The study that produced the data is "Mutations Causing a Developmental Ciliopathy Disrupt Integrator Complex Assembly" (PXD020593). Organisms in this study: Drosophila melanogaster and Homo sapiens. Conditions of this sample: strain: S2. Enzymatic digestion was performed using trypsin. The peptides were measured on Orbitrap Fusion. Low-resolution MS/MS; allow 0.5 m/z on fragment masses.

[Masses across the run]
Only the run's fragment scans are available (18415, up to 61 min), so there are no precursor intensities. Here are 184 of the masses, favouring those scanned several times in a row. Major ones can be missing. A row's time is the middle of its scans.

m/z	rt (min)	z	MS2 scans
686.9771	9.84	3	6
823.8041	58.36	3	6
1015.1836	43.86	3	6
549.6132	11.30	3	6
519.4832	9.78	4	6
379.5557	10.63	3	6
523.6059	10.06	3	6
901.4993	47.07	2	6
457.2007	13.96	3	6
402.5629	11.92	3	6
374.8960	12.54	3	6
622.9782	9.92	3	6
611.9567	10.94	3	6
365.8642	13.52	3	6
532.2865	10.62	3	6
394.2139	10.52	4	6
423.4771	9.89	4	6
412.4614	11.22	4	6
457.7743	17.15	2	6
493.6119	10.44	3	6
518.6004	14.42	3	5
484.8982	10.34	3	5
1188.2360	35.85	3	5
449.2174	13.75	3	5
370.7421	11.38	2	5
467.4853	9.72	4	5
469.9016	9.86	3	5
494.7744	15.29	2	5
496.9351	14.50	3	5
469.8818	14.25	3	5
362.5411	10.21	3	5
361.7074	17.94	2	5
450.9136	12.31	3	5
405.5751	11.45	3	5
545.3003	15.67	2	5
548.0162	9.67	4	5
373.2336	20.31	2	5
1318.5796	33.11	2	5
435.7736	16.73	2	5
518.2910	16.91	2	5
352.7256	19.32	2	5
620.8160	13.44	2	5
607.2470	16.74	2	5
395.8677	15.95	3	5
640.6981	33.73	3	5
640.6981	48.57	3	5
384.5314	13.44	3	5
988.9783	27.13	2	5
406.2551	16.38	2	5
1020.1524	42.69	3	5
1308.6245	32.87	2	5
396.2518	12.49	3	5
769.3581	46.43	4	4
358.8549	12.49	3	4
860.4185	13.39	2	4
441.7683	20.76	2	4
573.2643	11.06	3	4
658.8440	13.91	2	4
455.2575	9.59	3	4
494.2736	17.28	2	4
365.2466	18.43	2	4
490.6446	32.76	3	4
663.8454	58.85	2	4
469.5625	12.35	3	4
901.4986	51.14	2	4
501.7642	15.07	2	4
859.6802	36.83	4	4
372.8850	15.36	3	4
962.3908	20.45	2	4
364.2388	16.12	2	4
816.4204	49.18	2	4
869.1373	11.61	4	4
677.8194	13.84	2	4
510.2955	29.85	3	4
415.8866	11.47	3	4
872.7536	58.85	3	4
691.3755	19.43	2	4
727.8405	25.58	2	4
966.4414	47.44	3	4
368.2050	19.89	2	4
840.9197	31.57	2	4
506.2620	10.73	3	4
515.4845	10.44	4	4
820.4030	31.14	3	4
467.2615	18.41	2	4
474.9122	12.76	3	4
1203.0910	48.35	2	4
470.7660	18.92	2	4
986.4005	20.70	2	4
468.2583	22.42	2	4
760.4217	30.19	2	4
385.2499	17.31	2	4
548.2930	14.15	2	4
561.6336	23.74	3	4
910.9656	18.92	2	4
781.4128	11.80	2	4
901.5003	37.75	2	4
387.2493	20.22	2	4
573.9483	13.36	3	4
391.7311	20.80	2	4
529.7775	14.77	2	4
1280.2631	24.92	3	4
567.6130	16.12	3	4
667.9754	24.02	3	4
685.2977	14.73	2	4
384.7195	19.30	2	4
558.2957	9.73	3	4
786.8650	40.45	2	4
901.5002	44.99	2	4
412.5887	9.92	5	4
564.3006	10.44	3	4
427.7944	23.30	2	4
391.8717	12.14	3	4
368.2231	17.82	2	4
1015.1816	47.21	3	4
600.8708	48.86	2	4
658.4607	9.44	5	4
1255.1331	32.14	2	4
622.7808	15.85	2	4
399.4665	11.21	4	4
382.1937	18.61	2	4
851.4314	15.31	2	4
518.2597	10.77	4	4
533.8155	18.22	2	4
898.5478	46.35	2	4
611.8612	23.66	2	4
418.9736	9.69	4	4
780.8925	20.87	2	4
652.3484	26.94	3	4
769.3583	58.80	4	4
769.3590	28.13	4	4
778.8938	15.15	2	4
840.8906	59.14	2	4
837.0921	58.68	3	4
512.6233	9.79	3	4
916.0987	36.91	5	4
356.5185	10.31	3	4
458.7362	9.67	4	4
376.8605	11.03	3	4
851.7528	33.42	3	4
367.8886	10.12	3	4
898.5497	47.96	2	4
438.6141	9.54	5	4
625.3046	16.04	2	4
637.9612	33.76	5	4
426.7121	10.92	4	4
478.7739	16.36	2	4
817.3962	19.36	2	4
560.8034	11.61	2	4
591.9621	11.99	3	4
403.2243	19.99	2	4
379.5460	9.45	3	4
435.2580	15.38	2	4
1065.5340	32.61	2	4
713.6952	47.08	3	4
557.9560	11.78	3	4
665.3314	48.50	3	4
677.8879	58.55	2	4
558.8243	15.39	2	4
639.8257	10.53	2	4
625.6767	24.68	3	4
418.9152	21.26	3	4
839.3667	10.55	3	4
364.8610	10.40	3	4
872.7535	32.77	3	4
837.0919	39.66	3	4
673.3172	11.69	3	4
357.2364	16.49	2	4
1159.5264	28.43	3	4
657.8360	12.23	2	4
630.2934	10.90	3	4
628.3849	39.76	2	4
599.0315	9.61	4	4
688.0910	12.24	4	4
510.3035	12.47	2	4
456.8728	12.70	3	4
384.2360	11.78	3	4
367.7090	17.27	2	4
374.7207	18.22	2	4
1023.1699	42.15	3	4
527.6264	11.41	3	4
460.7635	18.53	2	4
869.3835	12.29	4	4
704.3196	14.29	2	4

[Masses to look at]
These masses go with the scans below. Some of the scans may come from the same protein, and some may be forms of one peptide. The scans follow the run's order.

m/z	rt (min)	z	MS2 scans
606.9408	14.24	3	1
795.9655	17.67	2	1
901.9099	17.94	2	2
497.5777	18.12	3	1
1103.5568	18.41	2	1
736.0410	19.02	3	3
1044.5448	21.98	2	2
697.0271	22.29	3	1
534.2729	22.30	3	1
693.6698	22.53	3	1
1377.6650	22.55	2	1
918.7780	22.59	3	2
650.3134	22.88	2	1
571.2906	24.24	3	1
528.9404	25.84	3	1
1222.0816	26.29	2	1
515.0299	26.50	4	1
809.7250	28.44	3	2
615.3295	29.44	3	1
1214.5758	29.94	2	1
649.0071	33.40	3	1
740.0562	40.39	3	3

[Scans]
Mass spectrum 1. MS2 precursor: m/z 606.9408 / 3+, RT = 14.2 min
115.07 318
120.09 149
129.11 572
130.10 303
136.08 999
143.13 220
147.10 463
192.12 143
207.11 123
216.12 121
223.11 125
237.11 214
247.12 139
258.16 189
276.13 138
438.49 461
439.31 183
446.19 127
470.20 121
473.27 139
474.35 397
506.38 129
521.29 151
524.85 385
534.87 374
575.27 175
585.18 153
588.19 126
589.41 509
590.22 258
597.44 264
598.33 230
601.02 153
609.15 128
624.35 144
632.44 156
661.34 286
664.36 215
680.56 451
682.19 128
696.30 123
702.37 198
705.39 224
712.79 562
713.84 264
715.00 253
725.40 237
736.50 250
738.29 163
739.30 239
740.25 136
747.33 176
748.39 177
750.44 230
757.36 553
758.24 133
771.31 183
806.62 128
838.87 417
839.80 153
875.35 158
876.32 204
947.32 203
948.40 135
Matched peaks: {"a2": 115.07, "y1-H2O": 129.11, "Y immonium": 136.08, "b2": 143.13, "y1": 147.10, "y7^2+": 470.20, "b5": 521.29, "y9^2+": 585.18, "parent-H2O^3+": 601.02, "y5-H2O": 664.36, "y5": 682.19, "y12^2+": 757.36, "y13^2+": 838.87}
Proposed sequence: AAYSQEMVEKEM[Oxidation]C[Carbamidomethyl]VK (secure, 98%)

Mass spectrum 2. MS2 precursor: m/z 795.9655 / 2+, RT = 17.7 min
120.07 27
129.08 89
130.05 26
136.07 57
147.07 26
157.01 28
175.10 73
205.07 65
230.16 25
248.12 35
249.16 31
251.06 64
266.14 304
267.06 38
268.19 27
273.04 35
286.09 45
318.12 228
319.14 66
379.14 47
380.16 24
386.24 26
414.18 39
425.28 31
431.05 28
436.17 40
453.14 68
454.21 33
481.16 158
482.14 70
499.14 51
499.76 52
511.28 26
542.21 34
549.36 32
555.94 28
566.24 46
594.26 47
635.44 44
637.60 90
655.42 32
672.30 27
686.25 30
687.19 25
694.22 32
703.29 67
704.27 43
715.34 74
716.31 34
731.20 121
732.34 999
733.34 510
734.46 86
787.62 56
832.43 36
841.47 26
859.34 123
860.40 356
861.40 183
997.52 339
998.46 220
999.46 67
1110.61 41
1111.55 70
Matched peaks: {"F immonium": 120.07, "Y immonium": 136.07, "y1-H2O": 157.01, "y1": 175.10, "b2": 205.07, "b3": 318.12, "y3": 425.28, "a4": 453.14, "b4": 481.16, "b4 13C": 482.14, "a5": 566.24, "b5": 594.26, "y5": 635.44, "y10^2+": 637.60, "y6-NH3": 715.34, "y6-NH3 13C": 716.31, "b6": 731.20, "y6": 732.34, "y6 13C": 733.34, "b7-H2O": 841.47, "b7": 859.34, "y7": 860.40, "y7 13C": 861.40, "y8": 997.52, "y8 13C": 998.46, "y9": 1110.61}
Proposed sequence: GFIYIHKPPLHIR (secure, 99%)

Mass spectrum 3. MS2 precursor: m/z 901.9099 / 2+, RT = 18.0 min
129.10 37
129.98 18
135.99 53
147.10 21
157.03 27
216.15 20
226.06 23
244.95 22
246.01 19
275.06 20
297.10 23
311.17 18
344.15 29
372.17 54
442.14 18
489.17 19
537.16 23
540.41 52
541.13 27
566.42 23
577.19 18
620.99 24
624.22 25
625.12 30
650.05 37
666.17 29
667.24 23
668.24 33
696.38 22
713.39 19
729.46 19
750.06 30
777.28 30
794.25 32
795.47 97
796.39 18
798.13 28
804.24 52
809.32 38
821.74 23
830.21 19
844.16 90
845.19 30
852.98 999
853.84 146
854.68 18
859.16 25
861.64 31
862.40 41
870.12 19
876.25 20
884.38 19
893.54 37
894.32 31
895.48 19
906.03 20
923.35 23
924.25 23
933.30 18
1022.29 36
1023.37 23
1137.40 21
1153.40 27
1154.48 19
Matched peaks: {"y1-H2O": 129.10, "Y immonium": 135.99, "y1": 147.10, "y4": 537.16, "b6": 650.05, "y5": 666.17, "y6-NH3": 777.28, "y6": 794.25, "y7": 923.35, "y8": 1022.29, "y8 13C": 1023.37, "b10": 1137.40, "y9": 1153.40, "y9 13C": 1154.48}
Proposed sequence: AAYSQEMVEKEMC[Carbamidomethyl]VK (probable, 90%)

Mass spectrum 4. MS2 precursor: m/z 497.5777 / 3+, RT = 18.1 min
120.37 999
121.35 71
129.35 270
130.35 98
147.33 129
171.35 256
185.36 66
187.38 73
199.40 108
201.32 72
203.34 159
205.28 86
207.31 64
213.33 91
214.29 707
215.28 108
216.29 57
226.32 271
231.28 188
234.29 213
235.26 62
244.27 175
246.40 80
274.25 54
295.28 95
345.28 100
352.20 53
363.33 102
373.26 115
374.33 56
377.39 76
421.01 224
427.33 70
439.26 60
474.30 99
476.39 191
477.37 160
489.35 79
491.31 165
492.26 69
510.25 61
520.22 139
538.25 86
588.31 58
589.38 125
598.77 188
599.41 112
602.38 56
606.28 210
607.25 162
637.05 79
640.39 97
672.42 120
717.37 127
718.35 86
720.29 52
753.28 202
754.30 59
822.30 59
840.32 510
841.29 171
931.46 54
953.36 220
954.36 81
Matched peaks: {"F immonium": 120.37, "y2": 234.29, "b2": 295.28, "b3": 352.20, "y3": 363.33, "y6^2+": 377.39, "y7^2+ or b4-H2O": 421.01, "b4": 439.26, "y4-NH3": 474.30, "y4": 491.31, "y4 13C": 492.26, "a5": 510.25, "b5-H2O": 520.22, "b5": 538.25, "y5-H2O": 588.31, "y11^2+": 598.77, "y5": 606.28, "y12^2+": 672.42, "b7-H2O": 720.29, "y6": 753.28, "y6 13C": 754.30, "y7": 840.32, "y7 13C": 841.29, "y8": 953.36, "y8 13C": 954.36}
Proposed sequence: FM[Oxidation]GSVLSFDKESK (secure, 99%)

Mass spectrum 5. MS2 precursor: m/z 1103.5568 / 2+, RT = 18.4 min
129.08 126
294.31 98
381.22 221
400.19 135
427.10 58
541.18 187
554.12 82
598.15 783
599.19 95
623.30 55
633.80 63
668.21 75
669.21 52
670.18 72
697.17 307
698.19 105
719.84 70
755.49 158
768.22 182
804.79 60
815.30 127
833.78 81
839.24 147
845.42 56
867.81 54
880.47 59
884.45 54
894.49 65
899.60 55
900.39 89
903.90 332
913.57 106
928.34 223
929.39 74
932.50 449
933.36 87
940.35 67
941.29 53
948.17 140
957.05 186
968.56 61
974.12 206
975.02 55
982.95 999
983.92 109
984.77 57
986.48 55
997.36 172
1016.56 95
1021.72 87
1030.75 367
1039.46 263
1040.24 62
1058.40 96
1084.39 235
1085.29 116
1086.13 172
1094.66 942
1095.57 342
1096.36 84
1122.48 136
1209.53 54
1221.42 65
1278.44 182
Matched peaks: {"y1-H2O": 129.08, "y3": 381.22, "b4": 400.19, "y4": 541.18, "b6": 554.12, "y5": 598.15, "y5 13C": 599.19, "b13^2+": 633.80, "b7": 668.21, "y6": 697.17, "y6 13C": 698.19, "b15^2+": 719.84, "b16^2+": 755.49, "y7": 768.22, "b17^2+": 804.79, "b8": 815.30, "y8": 839.24, "a9": 900.39, "y18^2+": 903.90, "b19^2+": 913.57, "b9": 928.34, "b9 13C": 929.39, "y19^2+": 932.50, "y9": 940.35, "b20^2+": 957.05, "y20^2+": 982.95, "y10": 997.36, "b21^2+ or y21-H2O^2+": 1030.75, "y21^2+": 1039.46, "y11": 1084.39, "y11 13C": 1085.29, "parent-H2O^2+": 1094.66, "b11": 1122.48, "b12": 1209.53, "y12": 1221.42, "y13": 1278.44}
Proposed sequence: KITGPGNFIGHSGTAAVGC[Carbamidomethyl]SFK (secure, 99%)

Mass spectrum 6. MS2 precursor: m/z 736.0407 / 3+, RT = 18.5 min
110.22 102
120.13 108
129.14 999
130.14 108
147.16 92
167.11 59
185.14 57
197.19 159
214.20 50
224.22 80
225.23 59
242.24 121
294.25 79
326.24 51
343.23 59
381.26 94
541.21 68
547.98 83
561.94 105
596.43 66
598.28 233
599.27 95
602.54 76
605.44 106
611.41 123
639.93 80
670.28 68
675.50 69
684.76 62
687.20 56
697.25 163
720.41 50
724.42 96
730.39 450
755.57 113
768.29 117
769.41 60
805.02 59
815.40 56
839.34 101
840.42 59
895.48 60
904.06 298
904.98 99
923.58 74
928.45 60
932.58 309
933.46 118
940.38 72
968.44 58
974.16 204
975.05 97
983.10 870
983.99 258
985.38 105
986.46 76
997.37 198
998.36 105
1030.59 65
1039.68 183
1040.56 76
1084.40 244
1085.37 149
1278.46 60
The same neutral mass as scan 5, in a different charge state and at about the same time. Shared peaks include that scan's y9, y10, y11, y13, y18^2+, y19^2+, y20^2+ and y21^2+.
Matched peaks: {"F immonium": 120.13, "y1-H2O": 129.14, "y1": 147.16, "a2": 214.20, "b2": 242.24, "y2": 294.25, "b3": 343.23, "y3": 381.26, "y4": 541.21, "b11^2+": 561.94, "b12-H2O^2+": 596.43, "y5": 598.28, "y5 13C": 599.27, "b12^2+": 605.44, "y12^2+": 611.41, "y13^2+": 639.93, "b14^2+": 684.76, "y6": 697.25, "parent-H2O^3+": 730.39, "b16^2+": 755.57, "y7": 768.29, "y7 13C": 769.41, "b17^2+": 805.02, "b8": 815.40, "y8": 839.34, "y8 13C": 840.42, "y18^2+": 904.06, "b9": 928.45, "y19^2+": 932.58, "y9": 940.38, "b10-NH3": 968.44, "y20^2+": 983.10, "b10": 985.38, "b10 13C": 986.46, "y10": 997.37, "y10 13C": 998.36, "y21^2+": 1039.68, "y11": 1084.40, "y11 13C": 1085.37, "y13": 1278.46}
Proposed sequence: KITGPGNFIGHSGTAAVGC[Carbamidomethyl]SFK (secure, 99%)

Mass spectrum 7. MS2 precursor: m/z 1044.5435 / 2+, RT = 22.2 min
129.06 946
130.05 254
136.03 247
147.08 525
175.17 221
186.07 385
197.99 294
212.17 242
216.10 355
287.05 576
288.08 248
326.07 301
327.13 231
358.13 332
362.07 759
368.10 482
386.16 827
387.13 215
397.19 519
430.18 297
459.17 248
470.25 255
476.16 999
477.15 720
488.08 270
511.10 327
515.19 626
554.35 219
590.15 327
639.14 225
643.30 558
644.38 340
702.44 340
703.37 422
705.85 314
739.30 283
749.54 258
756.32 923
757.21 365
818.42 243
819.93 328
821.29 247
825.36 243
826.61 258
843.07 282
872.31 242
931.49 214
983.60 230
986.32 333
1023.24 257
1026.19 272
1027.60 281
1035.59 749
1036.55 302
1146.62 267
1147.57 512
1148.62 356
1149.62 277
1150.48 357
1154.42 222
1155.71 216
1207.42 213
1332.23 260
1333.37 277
Matched peaks: {"y1-H2O": 129.06, "y1": 147.08, "b3": 287.05, "a4": 358.13, "y3": 362.07, "b4-H2O": 368.10, "b4": 386.16, "b4 13C": 387.13, "y4-NH3": 459.17, "y4": 476.16, "b5": 515.19, "b6": 643.30, "y6": 702.44, "b7-NH3": 739.30, "b7": 756.32, "b7 13C": 757.21, "b8-H2O": 825.36, "y15-H2O^2+": 843.07, "parent-H2O^2+": 1035.59}
Proposed sequence: TGKVEQISAEDIDLINSQK (secure, 99%)

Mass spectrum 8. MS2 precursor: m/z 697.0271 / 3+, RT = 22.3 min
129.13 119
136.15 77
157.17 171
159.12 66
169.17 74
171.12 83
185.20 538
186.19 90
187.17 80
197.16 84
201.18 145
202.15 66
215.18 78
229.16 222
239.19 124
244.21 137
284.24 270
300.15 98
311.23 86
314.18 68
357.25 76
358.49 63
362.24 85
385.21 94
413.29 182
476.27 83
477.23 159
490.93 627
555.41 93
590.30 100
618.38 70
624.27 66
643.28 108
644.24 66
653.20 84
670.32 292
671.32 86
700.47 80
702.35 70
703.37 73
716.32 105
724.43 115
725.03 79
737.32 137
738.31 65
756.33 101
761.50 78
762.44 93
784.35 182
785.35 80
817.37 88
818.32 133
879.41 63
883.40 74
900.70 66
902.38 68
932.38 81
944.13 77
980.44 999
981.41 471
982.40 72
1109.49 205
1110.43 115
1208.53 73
Compared with scan 7, the neutral mass is about 0.99 Da heavier. Shared peaks include that scan's b6, b7 and y3.
Matched peaks: {"b2": 159.12, "y4^2+": 239.19, "y3": 362.24, "y4": 477.23, "y5": 590.30, "y11^2+": 624.27, "b6": 643.28, "y6": 703.37, "b7": 756.33, "y7": 818.32, "y16^2+": 902.38}
Proposed sequence: TGKVEQISAEDIDLIN[Deamidated]SQK (probable, 90%); alternatively TGKVEQISAEDIDLINSQ[Deamidated]K (outside chance, 5%)
The site of the modification is ambiguous.

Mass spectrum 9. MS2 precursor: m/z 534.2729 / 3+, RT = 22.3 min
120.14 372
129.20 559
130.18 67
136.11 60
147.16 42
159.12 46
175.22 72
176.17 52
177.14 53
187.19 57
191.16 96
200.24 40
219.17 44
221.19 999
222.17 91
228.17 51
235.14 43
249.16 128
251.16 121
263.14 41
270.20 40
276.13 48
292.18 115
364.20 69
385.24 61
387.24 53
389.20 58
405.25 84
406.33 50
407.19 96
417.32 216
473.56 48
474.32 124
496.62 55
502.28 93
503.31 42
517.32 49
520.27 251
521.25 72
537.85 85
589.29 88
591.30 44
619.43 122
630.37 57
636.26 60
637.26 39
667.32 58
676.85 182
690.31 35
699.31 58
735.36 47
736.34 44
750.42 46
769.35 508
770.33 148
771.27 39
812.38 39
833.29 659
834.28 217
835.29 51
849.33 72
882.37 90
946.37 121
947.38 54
Matched peaks: {"F immonium": 120.14, "Y immonium": 136.11, "y1": 175.22, "a2": 221.19, "b2": 249.16, "y2-H2O": 270.20, "b3": 364.20, "y3": 387.24, "y7^2+": 417.32, "y4": 474.32, "y9^2+": 537.85, "y5": 589.29, "y10^2+": 619.43, "y11^2+": 676.85, "y7": 833.29, "y7 13C": 834.28, "y8": 946.37, "y8 13C": 947.38}
Proposed sequence: TFDYKIPM[Oxidation]DSVLR (secure, 99%)

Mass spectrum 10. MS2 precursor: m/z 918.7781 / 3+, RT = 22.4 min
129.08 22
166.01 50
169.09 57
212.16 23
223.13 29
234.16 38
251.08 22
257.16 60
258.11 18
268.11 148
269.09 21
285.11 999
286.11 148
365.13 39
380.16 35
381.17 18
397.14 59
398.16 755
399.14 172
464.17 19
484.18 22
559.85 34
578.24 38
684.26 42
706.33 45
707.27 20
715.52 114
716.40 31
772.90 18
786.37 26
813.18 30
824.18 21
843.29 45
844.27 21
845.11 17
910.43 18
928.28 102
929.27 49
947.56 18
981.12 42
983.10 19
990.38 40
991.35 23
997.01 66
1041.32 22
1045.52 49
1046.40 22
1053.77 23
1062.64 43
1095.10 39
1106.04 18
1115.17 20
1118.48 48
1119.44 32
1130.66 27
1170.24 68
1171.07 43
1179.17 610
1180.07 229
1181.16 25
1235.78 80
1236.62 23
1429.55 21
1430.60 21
Matched peaks: {"y1-H2O": 129.08, "y2": 234.16, "a2": 257.16, "b2-NH3": 268.11, "b2": 285.11, "y3": 365.13, "b3-H2O": 380.16, "b3": 398.16, "b3 13C": 399.14, "y4": 464.17, "y9^2+": 559.85, "y5": 578.24, "y6": 706.33, "y6 13C": 707.27, "y12^2+": 715.52, "y7": 843.29, "y7 13C": 844.27, "y16-H2O^2+": 928.28, "y17^2+": 981.12, "y8": 990.38, "y8 13C": 991.35, "y18^2+": 1045.52, "y19^2+": 1095.10, "y9": 1118.48, "y9 13C": 1119.44, "y20^2+": 1130.66, "y21^2+": 1179.17, "y22^2+": 1235.78, "y12": 1429.55, "y12 13C": 1430.60}
Proposed sequence: FHIPAVESAEEDPVDKFHQNVMSK (secure, 99%)

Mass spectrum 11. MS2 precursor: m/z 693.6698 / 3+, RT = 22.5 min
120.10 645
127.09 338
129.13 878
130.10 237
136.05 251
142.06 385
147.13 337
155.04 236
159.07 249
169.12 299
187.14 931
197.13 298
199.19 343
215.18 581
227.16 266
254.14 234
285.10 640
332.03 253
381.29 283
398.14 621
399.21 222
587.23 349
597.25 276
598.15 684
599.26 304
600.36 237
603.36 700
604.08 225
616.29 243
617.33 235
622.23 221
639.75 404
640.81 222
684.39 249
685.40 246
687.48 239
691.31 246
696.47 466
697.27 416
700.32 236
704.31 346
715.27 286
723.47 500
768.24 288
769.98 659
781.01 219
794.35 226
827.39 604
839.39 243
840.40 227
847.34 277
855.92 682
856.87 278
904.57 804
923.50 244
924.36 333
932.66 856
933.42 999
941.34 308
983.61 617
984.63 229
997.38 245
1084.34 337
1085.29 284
Compared with scan 5, this peptide measures about 127.11 Da lighter. Shared peaks include scan 5's y3, y5, y7, y8, y10 and y11.
Matched peaks: {"F immonium": 120.10, "y1": 147.13, "a2": 187.14, "b2-H2O": 197.13, "b2": 215.18, "b3-H2O": 254.14, "y3": 381.29, "y5": 598.15, "y5 13C": 599.26, "y18^3+": 603.36, "y13^2+": 639.75, "y14^2+": 696.47, "y7": 768.24, "y15^2+ or b17^2+": 769.98, "y16^2+": 827.39, "y8": 839.39, "y17^2+": 855.92, "y18^2+": 904.57, "y19^2+": 933.42, "y20^2+": 983.61, "y10": 997.38, "y11": 1084.34, "y11 13C": 1085.29}
Proposed sequence: ITGPGN[Deamidated]FIGHSGTAAVGC[Carbamidomethyl]SFK (probable, 95%)

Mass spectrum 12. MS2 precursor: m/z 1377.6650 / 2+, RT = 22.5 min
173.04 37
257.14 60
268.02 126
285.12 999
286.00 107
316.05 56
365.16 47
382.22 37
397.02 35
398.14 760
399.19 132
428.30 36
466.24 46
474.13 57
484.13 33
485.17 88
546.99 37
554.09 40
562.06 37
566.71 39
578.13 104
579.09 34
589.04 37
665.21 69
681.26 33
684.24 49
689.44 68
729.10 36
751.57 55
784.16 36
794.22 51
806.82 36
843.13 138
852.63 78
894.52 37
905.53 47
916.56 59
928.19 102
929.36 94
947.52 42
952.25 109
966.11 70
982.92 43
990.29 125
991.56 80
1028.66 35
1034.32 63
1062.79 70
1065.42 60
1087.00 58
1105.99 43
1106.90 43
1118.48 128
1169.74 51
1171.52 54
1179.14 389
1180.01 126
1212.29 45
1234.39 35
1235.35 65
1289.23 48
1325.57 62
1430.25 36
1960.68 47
Same neutral mass as scan 10, at another charge and at about the same time. Recurring here: that scan's b3, y3, y5, y7, y8, y9, y21^2+ and y22^2+.
Matched peaks: {"a2": 257.14, "b2-NH3": 268.02, "b2": 285.12, "y3": 365.16, "b3": 398.14, "b3 13C": 399.19, "y5": 578.13, "y5 13C": 579.09, "b6": 665.21, "b7": 794.22, "y7": 843.13, "y16-H2O^2+": 928.19, "b9": 952.25, "y8": 990.29, "y9": 1118.48, "y21^2+": 1179.14, "y22^2+": 1235.35, "b12": 1325.57, "y17": 1960.68}
Proposed sequence: FHIPAVESAEEDPVDKFHQNVMSK (secure, 99%)

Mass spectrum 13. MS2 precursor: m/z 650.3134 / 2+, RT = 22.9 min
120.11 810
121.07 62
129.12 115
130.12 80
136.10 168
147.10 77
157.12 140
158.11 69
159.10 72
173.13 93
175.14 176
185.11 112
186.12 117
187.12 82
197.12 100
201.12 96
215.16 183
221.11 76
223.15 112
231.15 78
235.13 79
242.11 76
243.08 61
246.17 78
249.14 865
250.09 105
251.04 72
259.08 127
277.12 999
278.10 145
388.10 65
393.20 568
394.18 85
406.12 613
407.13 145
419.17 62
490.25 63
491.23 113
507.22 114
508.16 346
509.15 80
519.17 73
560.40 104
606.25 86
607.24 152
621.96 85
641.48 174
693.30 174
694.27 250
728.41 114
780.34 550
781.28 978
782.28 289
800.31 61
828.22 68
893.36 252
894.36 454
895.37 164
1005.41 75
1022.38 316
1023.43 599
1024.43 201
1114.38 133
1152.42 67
Matched peaks: {"y1-H2O": 157.12, "y1": 175.14, "y2": 246.17, "a2": 249.14, "b2-H2O": 259.08, "b2": 277.12, "b3-H2O": 388.10, "y3": 393.20, "y3 13C": 394.18, "b3": 406.12, "b3 13C": 407.13, "y4-H2O": 490.25, "a4": 491.23, "y4": 508.16, "y4 13C": 509.15, "b4": 519.17, "b5": 606.25, "y5": 607.24, "parent-H2O^2+": 641.48, "b6": 693.30, "y6": 694.27, "y7": 781.28, "y7 13C": 782.28, "y8": 894.36, "y8 13C": 895.37, "y9-H2O": 1005.41, "y9": 1023.43, "y9 13C": 1024.43, "y10": 1152.42}
Proposed sequence: FEEISSVN[Deamidated]FAR (secure, 98%)

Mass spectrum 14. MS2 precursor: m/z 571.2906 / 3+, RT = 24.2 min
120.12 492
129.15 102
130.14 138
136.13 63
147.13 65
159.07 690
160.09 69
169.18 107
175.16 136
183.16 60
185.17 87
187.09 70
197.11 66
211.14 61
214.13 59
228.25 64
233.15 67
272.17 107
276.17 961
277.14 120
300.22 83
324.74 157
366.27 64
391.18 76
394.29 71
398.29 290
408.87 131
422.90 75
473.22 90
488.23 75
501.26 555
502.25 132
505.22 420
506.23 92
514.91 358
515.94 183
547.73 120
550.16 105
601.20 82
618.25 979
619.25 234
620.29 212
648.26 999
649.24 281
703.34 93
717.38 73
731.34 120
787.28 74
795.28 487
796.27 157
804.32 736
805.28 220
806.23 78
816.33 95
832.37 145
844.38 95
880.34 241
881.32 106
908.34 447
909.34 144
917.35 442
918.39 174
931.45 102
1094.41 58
Matched peaks: {"F immonium": 120.12, "a1": 129.15, "W immonium": 159.07, "y1": 175.16, "b2-NH3": 211.14, "b2": 228.25, "y2": 276.17, "b6^2+": 324.74, "y3": 391.18, "b7^2+": 398.29, "a5": 473.22, "y4-NH3": 488.23, "b5": 501.26, "b5 13C": 502.25, "y4": 505.22, "y4 13C": 506.23, "b9^2+": 547.73, "y5-NH3": 601.20, "y5": 618.25, "y5 13C": 619.25, "b6": 648.26, "b6 13C": 649.24, "y6-NH3": 787.28, "b7": 795.28, "b7 13C": 796.27, "y6": 804.32, "y6 13C": 805.28, "b8": 908.34, "b8 13C": 909.34, "y7": 917.35, "y7 13C": 918.39, "b9": 1094.41}
Proposed sequence: RATTAFM[Oxidation]LWLNDTR (secure, 99%)

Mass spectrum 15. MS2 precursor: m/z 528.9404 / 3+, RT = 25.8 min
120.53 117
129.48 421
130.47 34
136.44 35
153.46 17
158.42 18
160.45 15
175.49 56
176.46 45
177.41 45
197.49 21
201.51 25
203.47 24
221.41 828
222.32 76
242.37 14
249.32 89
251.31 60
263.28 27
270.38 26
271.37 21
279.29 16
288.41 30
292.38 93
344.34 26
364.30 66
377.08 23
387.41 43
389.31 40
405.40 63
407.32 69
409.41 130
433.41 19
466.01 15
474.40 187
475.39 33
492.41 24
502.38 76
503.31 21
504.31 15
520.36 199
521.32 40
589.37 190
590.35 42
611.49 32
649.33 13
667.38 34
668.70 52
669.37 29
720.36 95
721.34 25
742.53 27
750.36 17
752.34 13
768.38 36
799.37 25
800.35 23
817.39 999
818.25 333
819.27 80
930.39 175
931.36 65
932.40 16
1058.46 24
Against scan 9, the neutral mass is about 16.00 Da lighter. Shared peaks include scan 9's b2, b3, y3, y4 and y5. Moved by the same mass, divided by the ion's charge: scan 9's y7 to 817.39, y7^2+ to 409.41, y8 to 930.39, y10^2+ to 611.49.
Matched peaks: {"a2": 221.41, "b2": 249.32, "y2": 288.41, "b3": 364.30, "y3": 387.41, "y7^2+": 409.41, "y4": 474.40, "y4 13C": 475.39, "y5": 589.37, "y5 13C": 590.35, "y10^2+": 611.49, "y6": 720.36, "y6 13C": 721.34, "y12^2+": 742.53, "b6": 768.38, "y7": 817.39, "y7 13C": 818.25, "y8": 930.39, "y8 13C": 931.36}
Proposed sequence: TFDYKIPMDSVLR (secure, 99%)

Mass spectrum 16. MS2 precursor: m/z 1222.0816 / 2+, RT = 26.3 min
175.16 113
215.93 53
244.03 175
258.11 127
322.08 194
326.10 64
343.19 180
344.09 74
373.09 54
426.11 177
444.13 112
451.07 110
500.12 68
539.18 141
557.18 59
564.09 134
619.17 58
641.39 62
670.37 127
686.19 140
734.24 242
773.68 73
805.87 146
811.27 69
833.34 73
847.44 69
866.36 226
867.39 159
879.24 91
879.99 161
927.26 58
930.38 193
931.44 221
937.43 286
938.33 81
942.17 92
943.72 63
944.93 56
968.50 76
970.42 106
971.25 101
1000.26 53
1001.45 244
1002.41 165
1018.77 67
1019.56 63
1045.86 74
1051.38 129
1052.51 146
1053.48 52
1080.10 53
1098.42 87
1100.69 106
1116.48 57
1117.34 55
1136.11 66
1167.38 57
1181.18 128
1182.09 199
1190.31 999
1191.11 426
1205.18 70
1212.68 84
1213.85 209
Matched peaks: {"y1": 175.16, "a2": 215.93, "b2": 244.03, "y2": 322.08, "b3-NH3": 326.10, "b3": 343.19, "b4-H2O": 426.11, "b4": 444.13, "y3": 451.07, "b5-H2O": 539.18, "b5": 557.18, "y4": 564.09, "b6": 686.19, "y6": 734.24, "y14^2+ or b14^2+": 805.87, "y15^2+": 879.24, "y8": 930.38, "b8": 970.42, "y9": 1001.45, "y9 13C": 1002.41, "y18^2+": 1051.38, "b9": 1098.42, "y19^2+": 1100.69, "y10": 1116.48}
Proposed sequence: NEVTLEFHQNDDAPVGLLEM[Oxidation]R (secure, 99%)

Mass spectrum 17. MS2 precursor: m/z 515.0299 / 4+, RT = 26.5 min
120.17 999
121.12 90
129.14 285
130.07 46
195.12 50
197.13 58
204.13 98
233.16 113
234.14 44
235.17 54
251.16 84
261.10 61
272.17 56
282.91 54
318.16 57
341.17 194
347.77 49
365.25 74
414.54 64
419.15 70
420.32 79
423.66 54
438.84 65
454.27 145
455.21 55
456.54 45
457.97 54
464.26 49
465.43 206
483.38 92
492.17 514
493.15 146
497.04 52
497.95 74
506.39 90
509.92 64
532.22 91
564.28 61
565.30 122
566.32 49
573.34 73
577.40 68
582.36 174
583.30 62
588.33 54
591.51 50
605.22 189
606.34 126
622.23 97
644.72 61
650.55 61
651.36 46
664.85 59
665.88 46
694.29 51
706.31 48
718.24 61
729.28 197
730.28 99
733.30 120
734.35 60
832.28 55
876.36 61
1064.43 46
Matched peaks: {"F immonium": 120.17, "y1-H2O": 129.14, "b2-NH3": 197.13, "y2": 204.13, "y3": 341.17, "y6^2+": 365.25, "y7^2+": 438.84, "y4": 454.27, "y4 13C": 455.21, "b4": 492.17, "b4 13C": 493.15, "y5-H2O": 564.28, "y5-NH3": 565.30, "y5-NH3 13C": 566.32, "y5": 582.36, "y5 13C": 583.30, "b5-NH3": 588.33, "b10^2+": 591.51, "b5": 605.22, "b11^2+": 664.85, "y6": 729.28, "y6 13C": 730.28, "b6": 733.30, "b6 13C": 734.35, "y7": 876.36, "y9": 1064.43}
Proposed sequence: GRYDIKIFSTFFQLHGK (secure, 99%)

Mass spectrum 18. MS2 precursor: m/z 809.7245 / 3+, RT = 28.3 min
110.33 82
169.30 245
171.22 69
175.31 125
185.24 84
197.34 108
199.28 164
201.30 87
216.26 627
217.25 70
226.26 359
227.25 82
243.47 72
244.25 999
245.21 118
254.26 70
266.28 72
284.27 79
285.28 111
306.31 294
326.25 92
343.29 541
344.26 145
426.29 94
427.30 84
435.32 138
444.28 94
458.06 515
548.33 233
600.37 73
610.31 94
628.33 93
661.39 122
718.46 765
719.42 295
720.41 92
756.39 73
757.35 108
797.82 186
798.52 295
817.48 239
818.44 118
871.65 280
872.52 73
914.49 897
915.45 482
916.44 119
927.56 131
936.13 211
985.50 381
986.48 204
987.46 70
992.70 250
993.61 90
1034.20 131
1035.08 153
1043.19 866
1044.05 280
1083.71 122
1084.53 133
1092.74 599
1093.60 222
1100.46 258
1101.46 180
Relative to scan 16, this peptide measures about 16.00 Da lighter. Shared peaks include scan 16's b2, b3, b4 and y1. Moved by the same mass: scan 16's y2 to 306.31, y3 to 435.32, y4 to 548.33, y6 to 718.46, y8 to 914.49.
Matched peaks: {"H immonium": 110.33, "y1": 175.31, "a2": 216.26, "b2-H2O": 226.26, "b2": 244.25, "y2": 306.31, "b3-NH3": 326.25, "b3": 343.29, "b4-H2O": 426.29, "y3": 435.32, "b4": 444.28, "y8^2+": 458.06, "y4": 548.33, "y5": 661.39, "y6": 718.46, "y6 13C": 719.42, "b13^2+": 757.35, "y14^2+": 797.82, "y7": 817.48, "y7 13C": 818.44, "y15^2+": 871.65, "y8": 914.49, "y8 13C": 915.45, "y16^2+": 936.13, "y9": 985.50, "y9 13C": 986.48, "y17^2+": 992.70, "y18-H2O^2+": 1034.20, "y18^2+": 1043.19, "y19^2+": 1092.74, "y10": 1100.46, "y10 13C": 1101.46}
Proposed sequence: NEVTLEFHQNDDAPVGLLEMR (secure, 99%)

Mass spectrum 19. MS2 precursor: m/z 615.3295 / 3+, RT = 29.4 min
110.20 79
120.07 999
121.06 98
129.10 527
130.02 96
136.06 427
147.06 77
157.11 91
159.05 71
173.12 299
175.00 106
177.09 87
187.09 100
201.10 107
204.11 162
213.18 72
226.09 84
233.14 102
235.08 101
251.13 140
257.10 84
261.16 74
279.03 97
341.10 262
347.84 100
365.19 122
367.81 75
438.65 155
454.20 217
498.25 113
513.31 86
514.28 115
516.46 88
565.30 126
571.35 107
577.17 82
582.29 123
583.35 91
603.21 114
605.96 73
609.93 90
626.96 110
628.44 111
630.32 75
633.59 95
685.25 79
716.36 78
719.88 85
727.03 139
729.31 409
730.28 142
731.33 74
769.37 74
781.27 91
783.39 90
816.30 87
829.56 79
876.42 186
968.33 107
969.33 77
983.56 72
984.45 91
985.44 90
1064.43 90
Compared with scan 17, this peptide measures about 213.12 Da lighter. Shared peaks include scan 17's y3, y4, y5, y6, y6^2+, y7, y7^2+ and y9. Shifted by that mass: scan 17's b4 to 279.03 (b2 here).
Matched peaks: {"H immonium": 110.20, "F immonium": 120.07, "y1-H2O": 129.10, "Y immonium": 136.06, "y1": 147.06, "y2-NH3": 187.09, "y2": 204.11, "a2": 251.13, "b2": 279.03, "y3": 341.10, "y6^2+": 365.19, "y7^2+": 438.65, "y4": 454.20, "y5": 582.29, "y12^2+": 727.03, "y6": 729.31, "y6 13C": 730.28, "y13^2+": 783.39, "y7": 876.42, "b8": 968.33, "b8 13C": 969.33, "y9": 1064.43}
Proposed sequence: YDIKIFSTFFQLHGK (secure, 99%)

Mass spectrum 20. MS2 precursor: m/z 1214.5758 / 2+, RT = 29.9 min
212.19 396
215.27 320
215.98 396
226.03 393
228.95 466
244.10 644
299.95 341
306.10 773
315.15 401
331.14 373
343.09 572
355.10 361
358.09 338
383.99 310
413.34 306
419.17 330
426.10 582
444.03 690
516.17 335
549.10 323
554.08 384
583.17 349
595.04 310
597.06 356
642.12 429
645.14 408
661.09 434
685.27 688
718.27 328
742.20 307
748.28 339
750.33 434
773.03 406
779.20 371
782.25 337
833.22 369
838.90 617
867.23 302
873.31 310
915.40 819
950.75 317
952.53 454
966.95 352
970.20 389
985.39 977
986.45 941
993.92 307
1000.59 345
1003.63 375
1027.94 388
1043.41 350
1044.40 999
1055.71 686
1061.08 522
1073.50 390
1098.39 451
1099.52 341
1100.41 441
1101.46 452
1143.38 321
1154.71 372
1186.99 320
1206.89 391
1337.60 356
Matched peaks: no assignments
Proposed sequence: unassigned

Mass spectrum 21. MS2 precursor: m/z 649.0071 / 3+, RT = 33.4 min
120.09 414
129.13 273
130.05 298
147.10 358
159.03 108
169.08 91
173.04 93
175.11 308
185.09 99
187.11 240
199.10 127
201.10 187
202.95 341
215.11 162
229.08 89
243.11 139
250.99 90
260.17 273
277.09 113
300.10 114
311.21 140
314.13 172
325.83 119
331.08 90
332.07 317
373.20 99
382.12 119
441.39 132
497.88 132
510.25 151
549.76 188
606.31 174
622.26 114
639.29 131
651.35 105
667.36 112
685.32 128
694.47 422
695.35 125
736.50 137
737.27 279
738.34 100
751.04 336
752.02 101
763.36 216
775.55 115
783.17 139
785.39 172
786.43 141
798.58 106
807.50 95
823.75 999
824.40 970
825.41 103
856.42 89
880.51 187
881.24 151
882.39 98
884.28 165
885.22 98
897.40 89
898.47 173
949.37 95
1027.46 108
Matched peaks: {"F immonium": 120.09, "y1-NH3": 130.05, "y1": 147.10, "a2": 175.11, "y3^2+": 187.11, "b2": 202.95, "y2-NH3": 243.11, "y2": 260.17, "b3": 332.07, "y3": 373.20, "y4": 510.25, "y10^2+": 622.26, "y12^2+": 694.47, "y13^2+": 751.04, "y6": 785.39, "y14^2+": 807.50, "y7-H2O": 880.51, "y7": 898.47, "y8": 1027.46}
Proposed sequence: MAELLGSSEELFQHLLK (secure, 99%)

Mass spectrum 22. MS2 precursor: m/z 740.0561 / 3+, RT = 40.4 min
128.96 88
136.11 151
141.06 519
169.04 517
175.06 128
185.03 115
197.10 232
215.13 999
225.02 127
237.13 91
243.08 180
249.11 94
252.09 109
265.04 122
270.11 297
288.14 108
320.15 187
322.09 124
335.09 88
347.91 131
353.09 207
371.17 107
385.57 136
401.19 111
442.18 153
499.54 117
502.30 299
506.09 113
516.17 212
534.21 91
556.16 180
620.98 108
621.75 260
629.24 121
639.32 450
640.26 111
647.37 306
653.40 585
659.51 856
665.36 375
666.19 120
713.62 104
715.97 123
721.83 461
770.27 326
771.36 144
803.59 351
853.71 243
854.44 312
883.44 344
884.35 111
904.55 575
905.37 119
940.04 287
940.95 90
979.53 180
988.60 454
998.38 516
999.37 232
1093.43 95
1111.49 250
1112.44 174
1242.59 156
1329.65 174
Matched peaks: {"Y immonium": 136.11, "y1": 175.06, "a2": 215.13, "b2-H2O": 225.02, "b2": 243.08, "y2-H2O": 270.11, "y2": 288.14, "y5^2+": 320.15, "b3-H2O": 322.09, "y3": 401.19, "y7^2+": 442.18, "y4": 502.30, "y9^2+": 556.16, "y10^2+": 621.75, "y5": 639.32, "y5 13C": 640.26, "y17^3+ or b12-H2O^2+": 659.51, "y11^2+": 665.36, "b13-H2O^2+": 715.97, "y12^2+": 721.83, "y6": 770.27, "y6 13C": 771.36, "y13^2+": 803.59, "y14^2+": 854.44, "y7": 883.44, "y7 13C": 884.35, "y15^2+": 904.55, "y16^2+": 940.04, "y17-H2O^2+": 979.53, "y17^2+": 988.60, "y8": 998.38, "y8 13C": 999.37, "y9": 1111.49, "y9 13C": 1112.44, "y10": 1242.59, "y11": 1329.65}
Proposed sequence: ELPATTYLSMLDLMHTLLR (secure, 99%)

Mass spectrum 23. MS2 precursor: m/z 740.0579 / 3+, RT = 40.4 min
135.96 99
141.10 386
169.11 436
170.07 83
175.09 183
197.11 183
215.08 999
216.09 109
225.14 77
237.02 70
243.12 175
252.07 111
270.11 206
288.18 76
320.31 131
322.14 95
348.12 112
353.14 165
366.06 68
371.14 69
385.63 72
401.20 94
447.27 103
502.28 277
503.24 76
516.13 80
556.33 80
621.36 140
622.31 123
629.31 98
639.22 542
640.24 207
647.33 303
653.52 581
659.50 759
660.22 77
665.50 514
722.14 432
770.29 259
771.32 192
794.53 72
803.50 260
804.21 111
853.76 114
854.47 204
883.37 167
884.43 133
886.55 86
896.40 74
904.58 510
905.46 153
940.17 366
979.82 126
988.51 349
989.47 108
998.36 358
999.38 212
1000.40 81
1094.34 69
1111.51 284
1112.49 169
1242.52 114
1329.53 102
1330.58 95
Same precursor as scan 22 and at about the same time. Shared peaks include that scan's y10, y11, y11^2+, y12^2+, y13^2+, y15^2+, y16^2+ and y17^2+.
Matched peaks: {"Y immonium": 135.96, "y1": 175.09, "a2": 215.08, "b2-H2O": 225.14, "b2": 243.12, "y2-H2O": 270.11, "y2": 288.18, "y5^2+": 320.31, "b3-H2O": 322.14, "y9^3+": 371.14, "y6^2+": 385.63, "y3": 401.20, "y4": 502.28, "y4 13C": 503.24, "y9^2+": 556.33, "y5": 639.22, "y5 13C": 640.24, "y17^3+ or b12-H2O^2+": 659.50, "y11^2+": 665.50, "y12^2+": 722.14, "y6": 770.29, "y13-H2O^2+": 794.53, "y13^2+": 803.50, "y14^2+": 853.76, "y7": 883.37, "y15^2+": 904.58, "y16^2+": 940.17, "y17^2+": 988.51, "y8": 998.36, "y8 13C": 999.38, "y9": 1111.51, "y9 13C": 1112.49, "y10": 1242.52, "y11": 1329.53, "y11 13C": 1330.58}
Proposed sequence: ELPATTYLSMLDLMHTLLR (secure, 99%)

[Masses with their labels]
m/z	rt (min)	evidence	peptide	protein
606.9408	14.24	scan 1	AAYSQEMVEKEM[Oxidation]C[Carbamidomethyl]VK	Ssrp
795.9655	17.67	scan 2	GFIYIHKPPLHIR	Ssrp
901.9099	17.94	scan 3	AAYSQEMVEKEMC[Carbamidomethyl]VK	Ssrp
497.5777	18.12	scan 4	FM[Oxidation]GSVLSFDKESK	Ssrp
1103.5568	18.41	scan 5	KITGPGNFIGHSGTAAVGC[Carbamidomethyl]SFK	Ssrp
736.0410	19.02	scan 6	KITGPGNFIGHSGTAAVGC[Carbamidomethyl]SFK	Ssrp
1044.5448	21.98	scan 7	TGKVEQISAEDIDLINSQK	Ssrp
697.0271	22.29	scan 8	TGKVEQISAEDIDLIN[Deamidated]SQK (site uncertain)	Ssrp
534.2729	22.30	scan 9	TFDYKIPM[Oxidation]DSVLR	Ssrp
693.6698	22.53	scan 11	ITGPGN[Deamidated]FIGHSGTAAVGC[Carbamidomethyl]SFK	Ssrp
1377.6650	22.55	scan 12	FHIPAVESAEEDPVDKFHQNVMSK	Ssrp
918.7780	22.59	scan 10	FHIPAVESAEEDPVDKFHQNVMSK	Ssrp
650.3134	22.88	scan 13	FEEISSVN[Deamidated]FAR	Ssrp
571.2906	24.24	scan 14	RATTAFM[Oxidation]LWLNDTR	Ssrp
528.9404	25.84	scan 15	TFDYKIPMDSVLR	Ssrp
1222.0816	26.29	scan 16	NEVTLEFHQNDDAPVGLLEM[Oxidation]R	Ssrp
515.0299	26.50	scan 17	GRYDIKIFSTFFQLHGK	Ssrp
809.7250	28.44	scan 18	NEVTLEFHQNDDAPVGLLEMR	Ssrp
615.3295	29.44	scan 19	YDIKIFSTFFQLHGK	Ssrp
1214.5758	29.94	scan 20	unlabelled	-
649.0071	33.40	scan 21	MAELLGSSEELFQHLLK	vir
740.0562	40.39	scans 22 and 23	ELPATTYLSMLDLMHTLLR	vir

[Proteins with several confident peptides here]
- Scans 1, 2, 3, 4, 5, 6, 7, 8, 9, 10, 11, 12, 13, 14, 15, 16, 17, 18 and 19: 13 peptides of FACT complex subunit Ssrp1 (Ssrp, Q05344). These scans cover residues 37-55, 91-105, 114-126, 144-188, 212-241, 325-346, 358-381 and 557-570 of its 723 residues.
- Scans 21, 22 and 23: 2 peptides of Protein virilizer (vir, Q9W1R5). These scans cover residues 524-540 and 727-745 of its 1854 residues.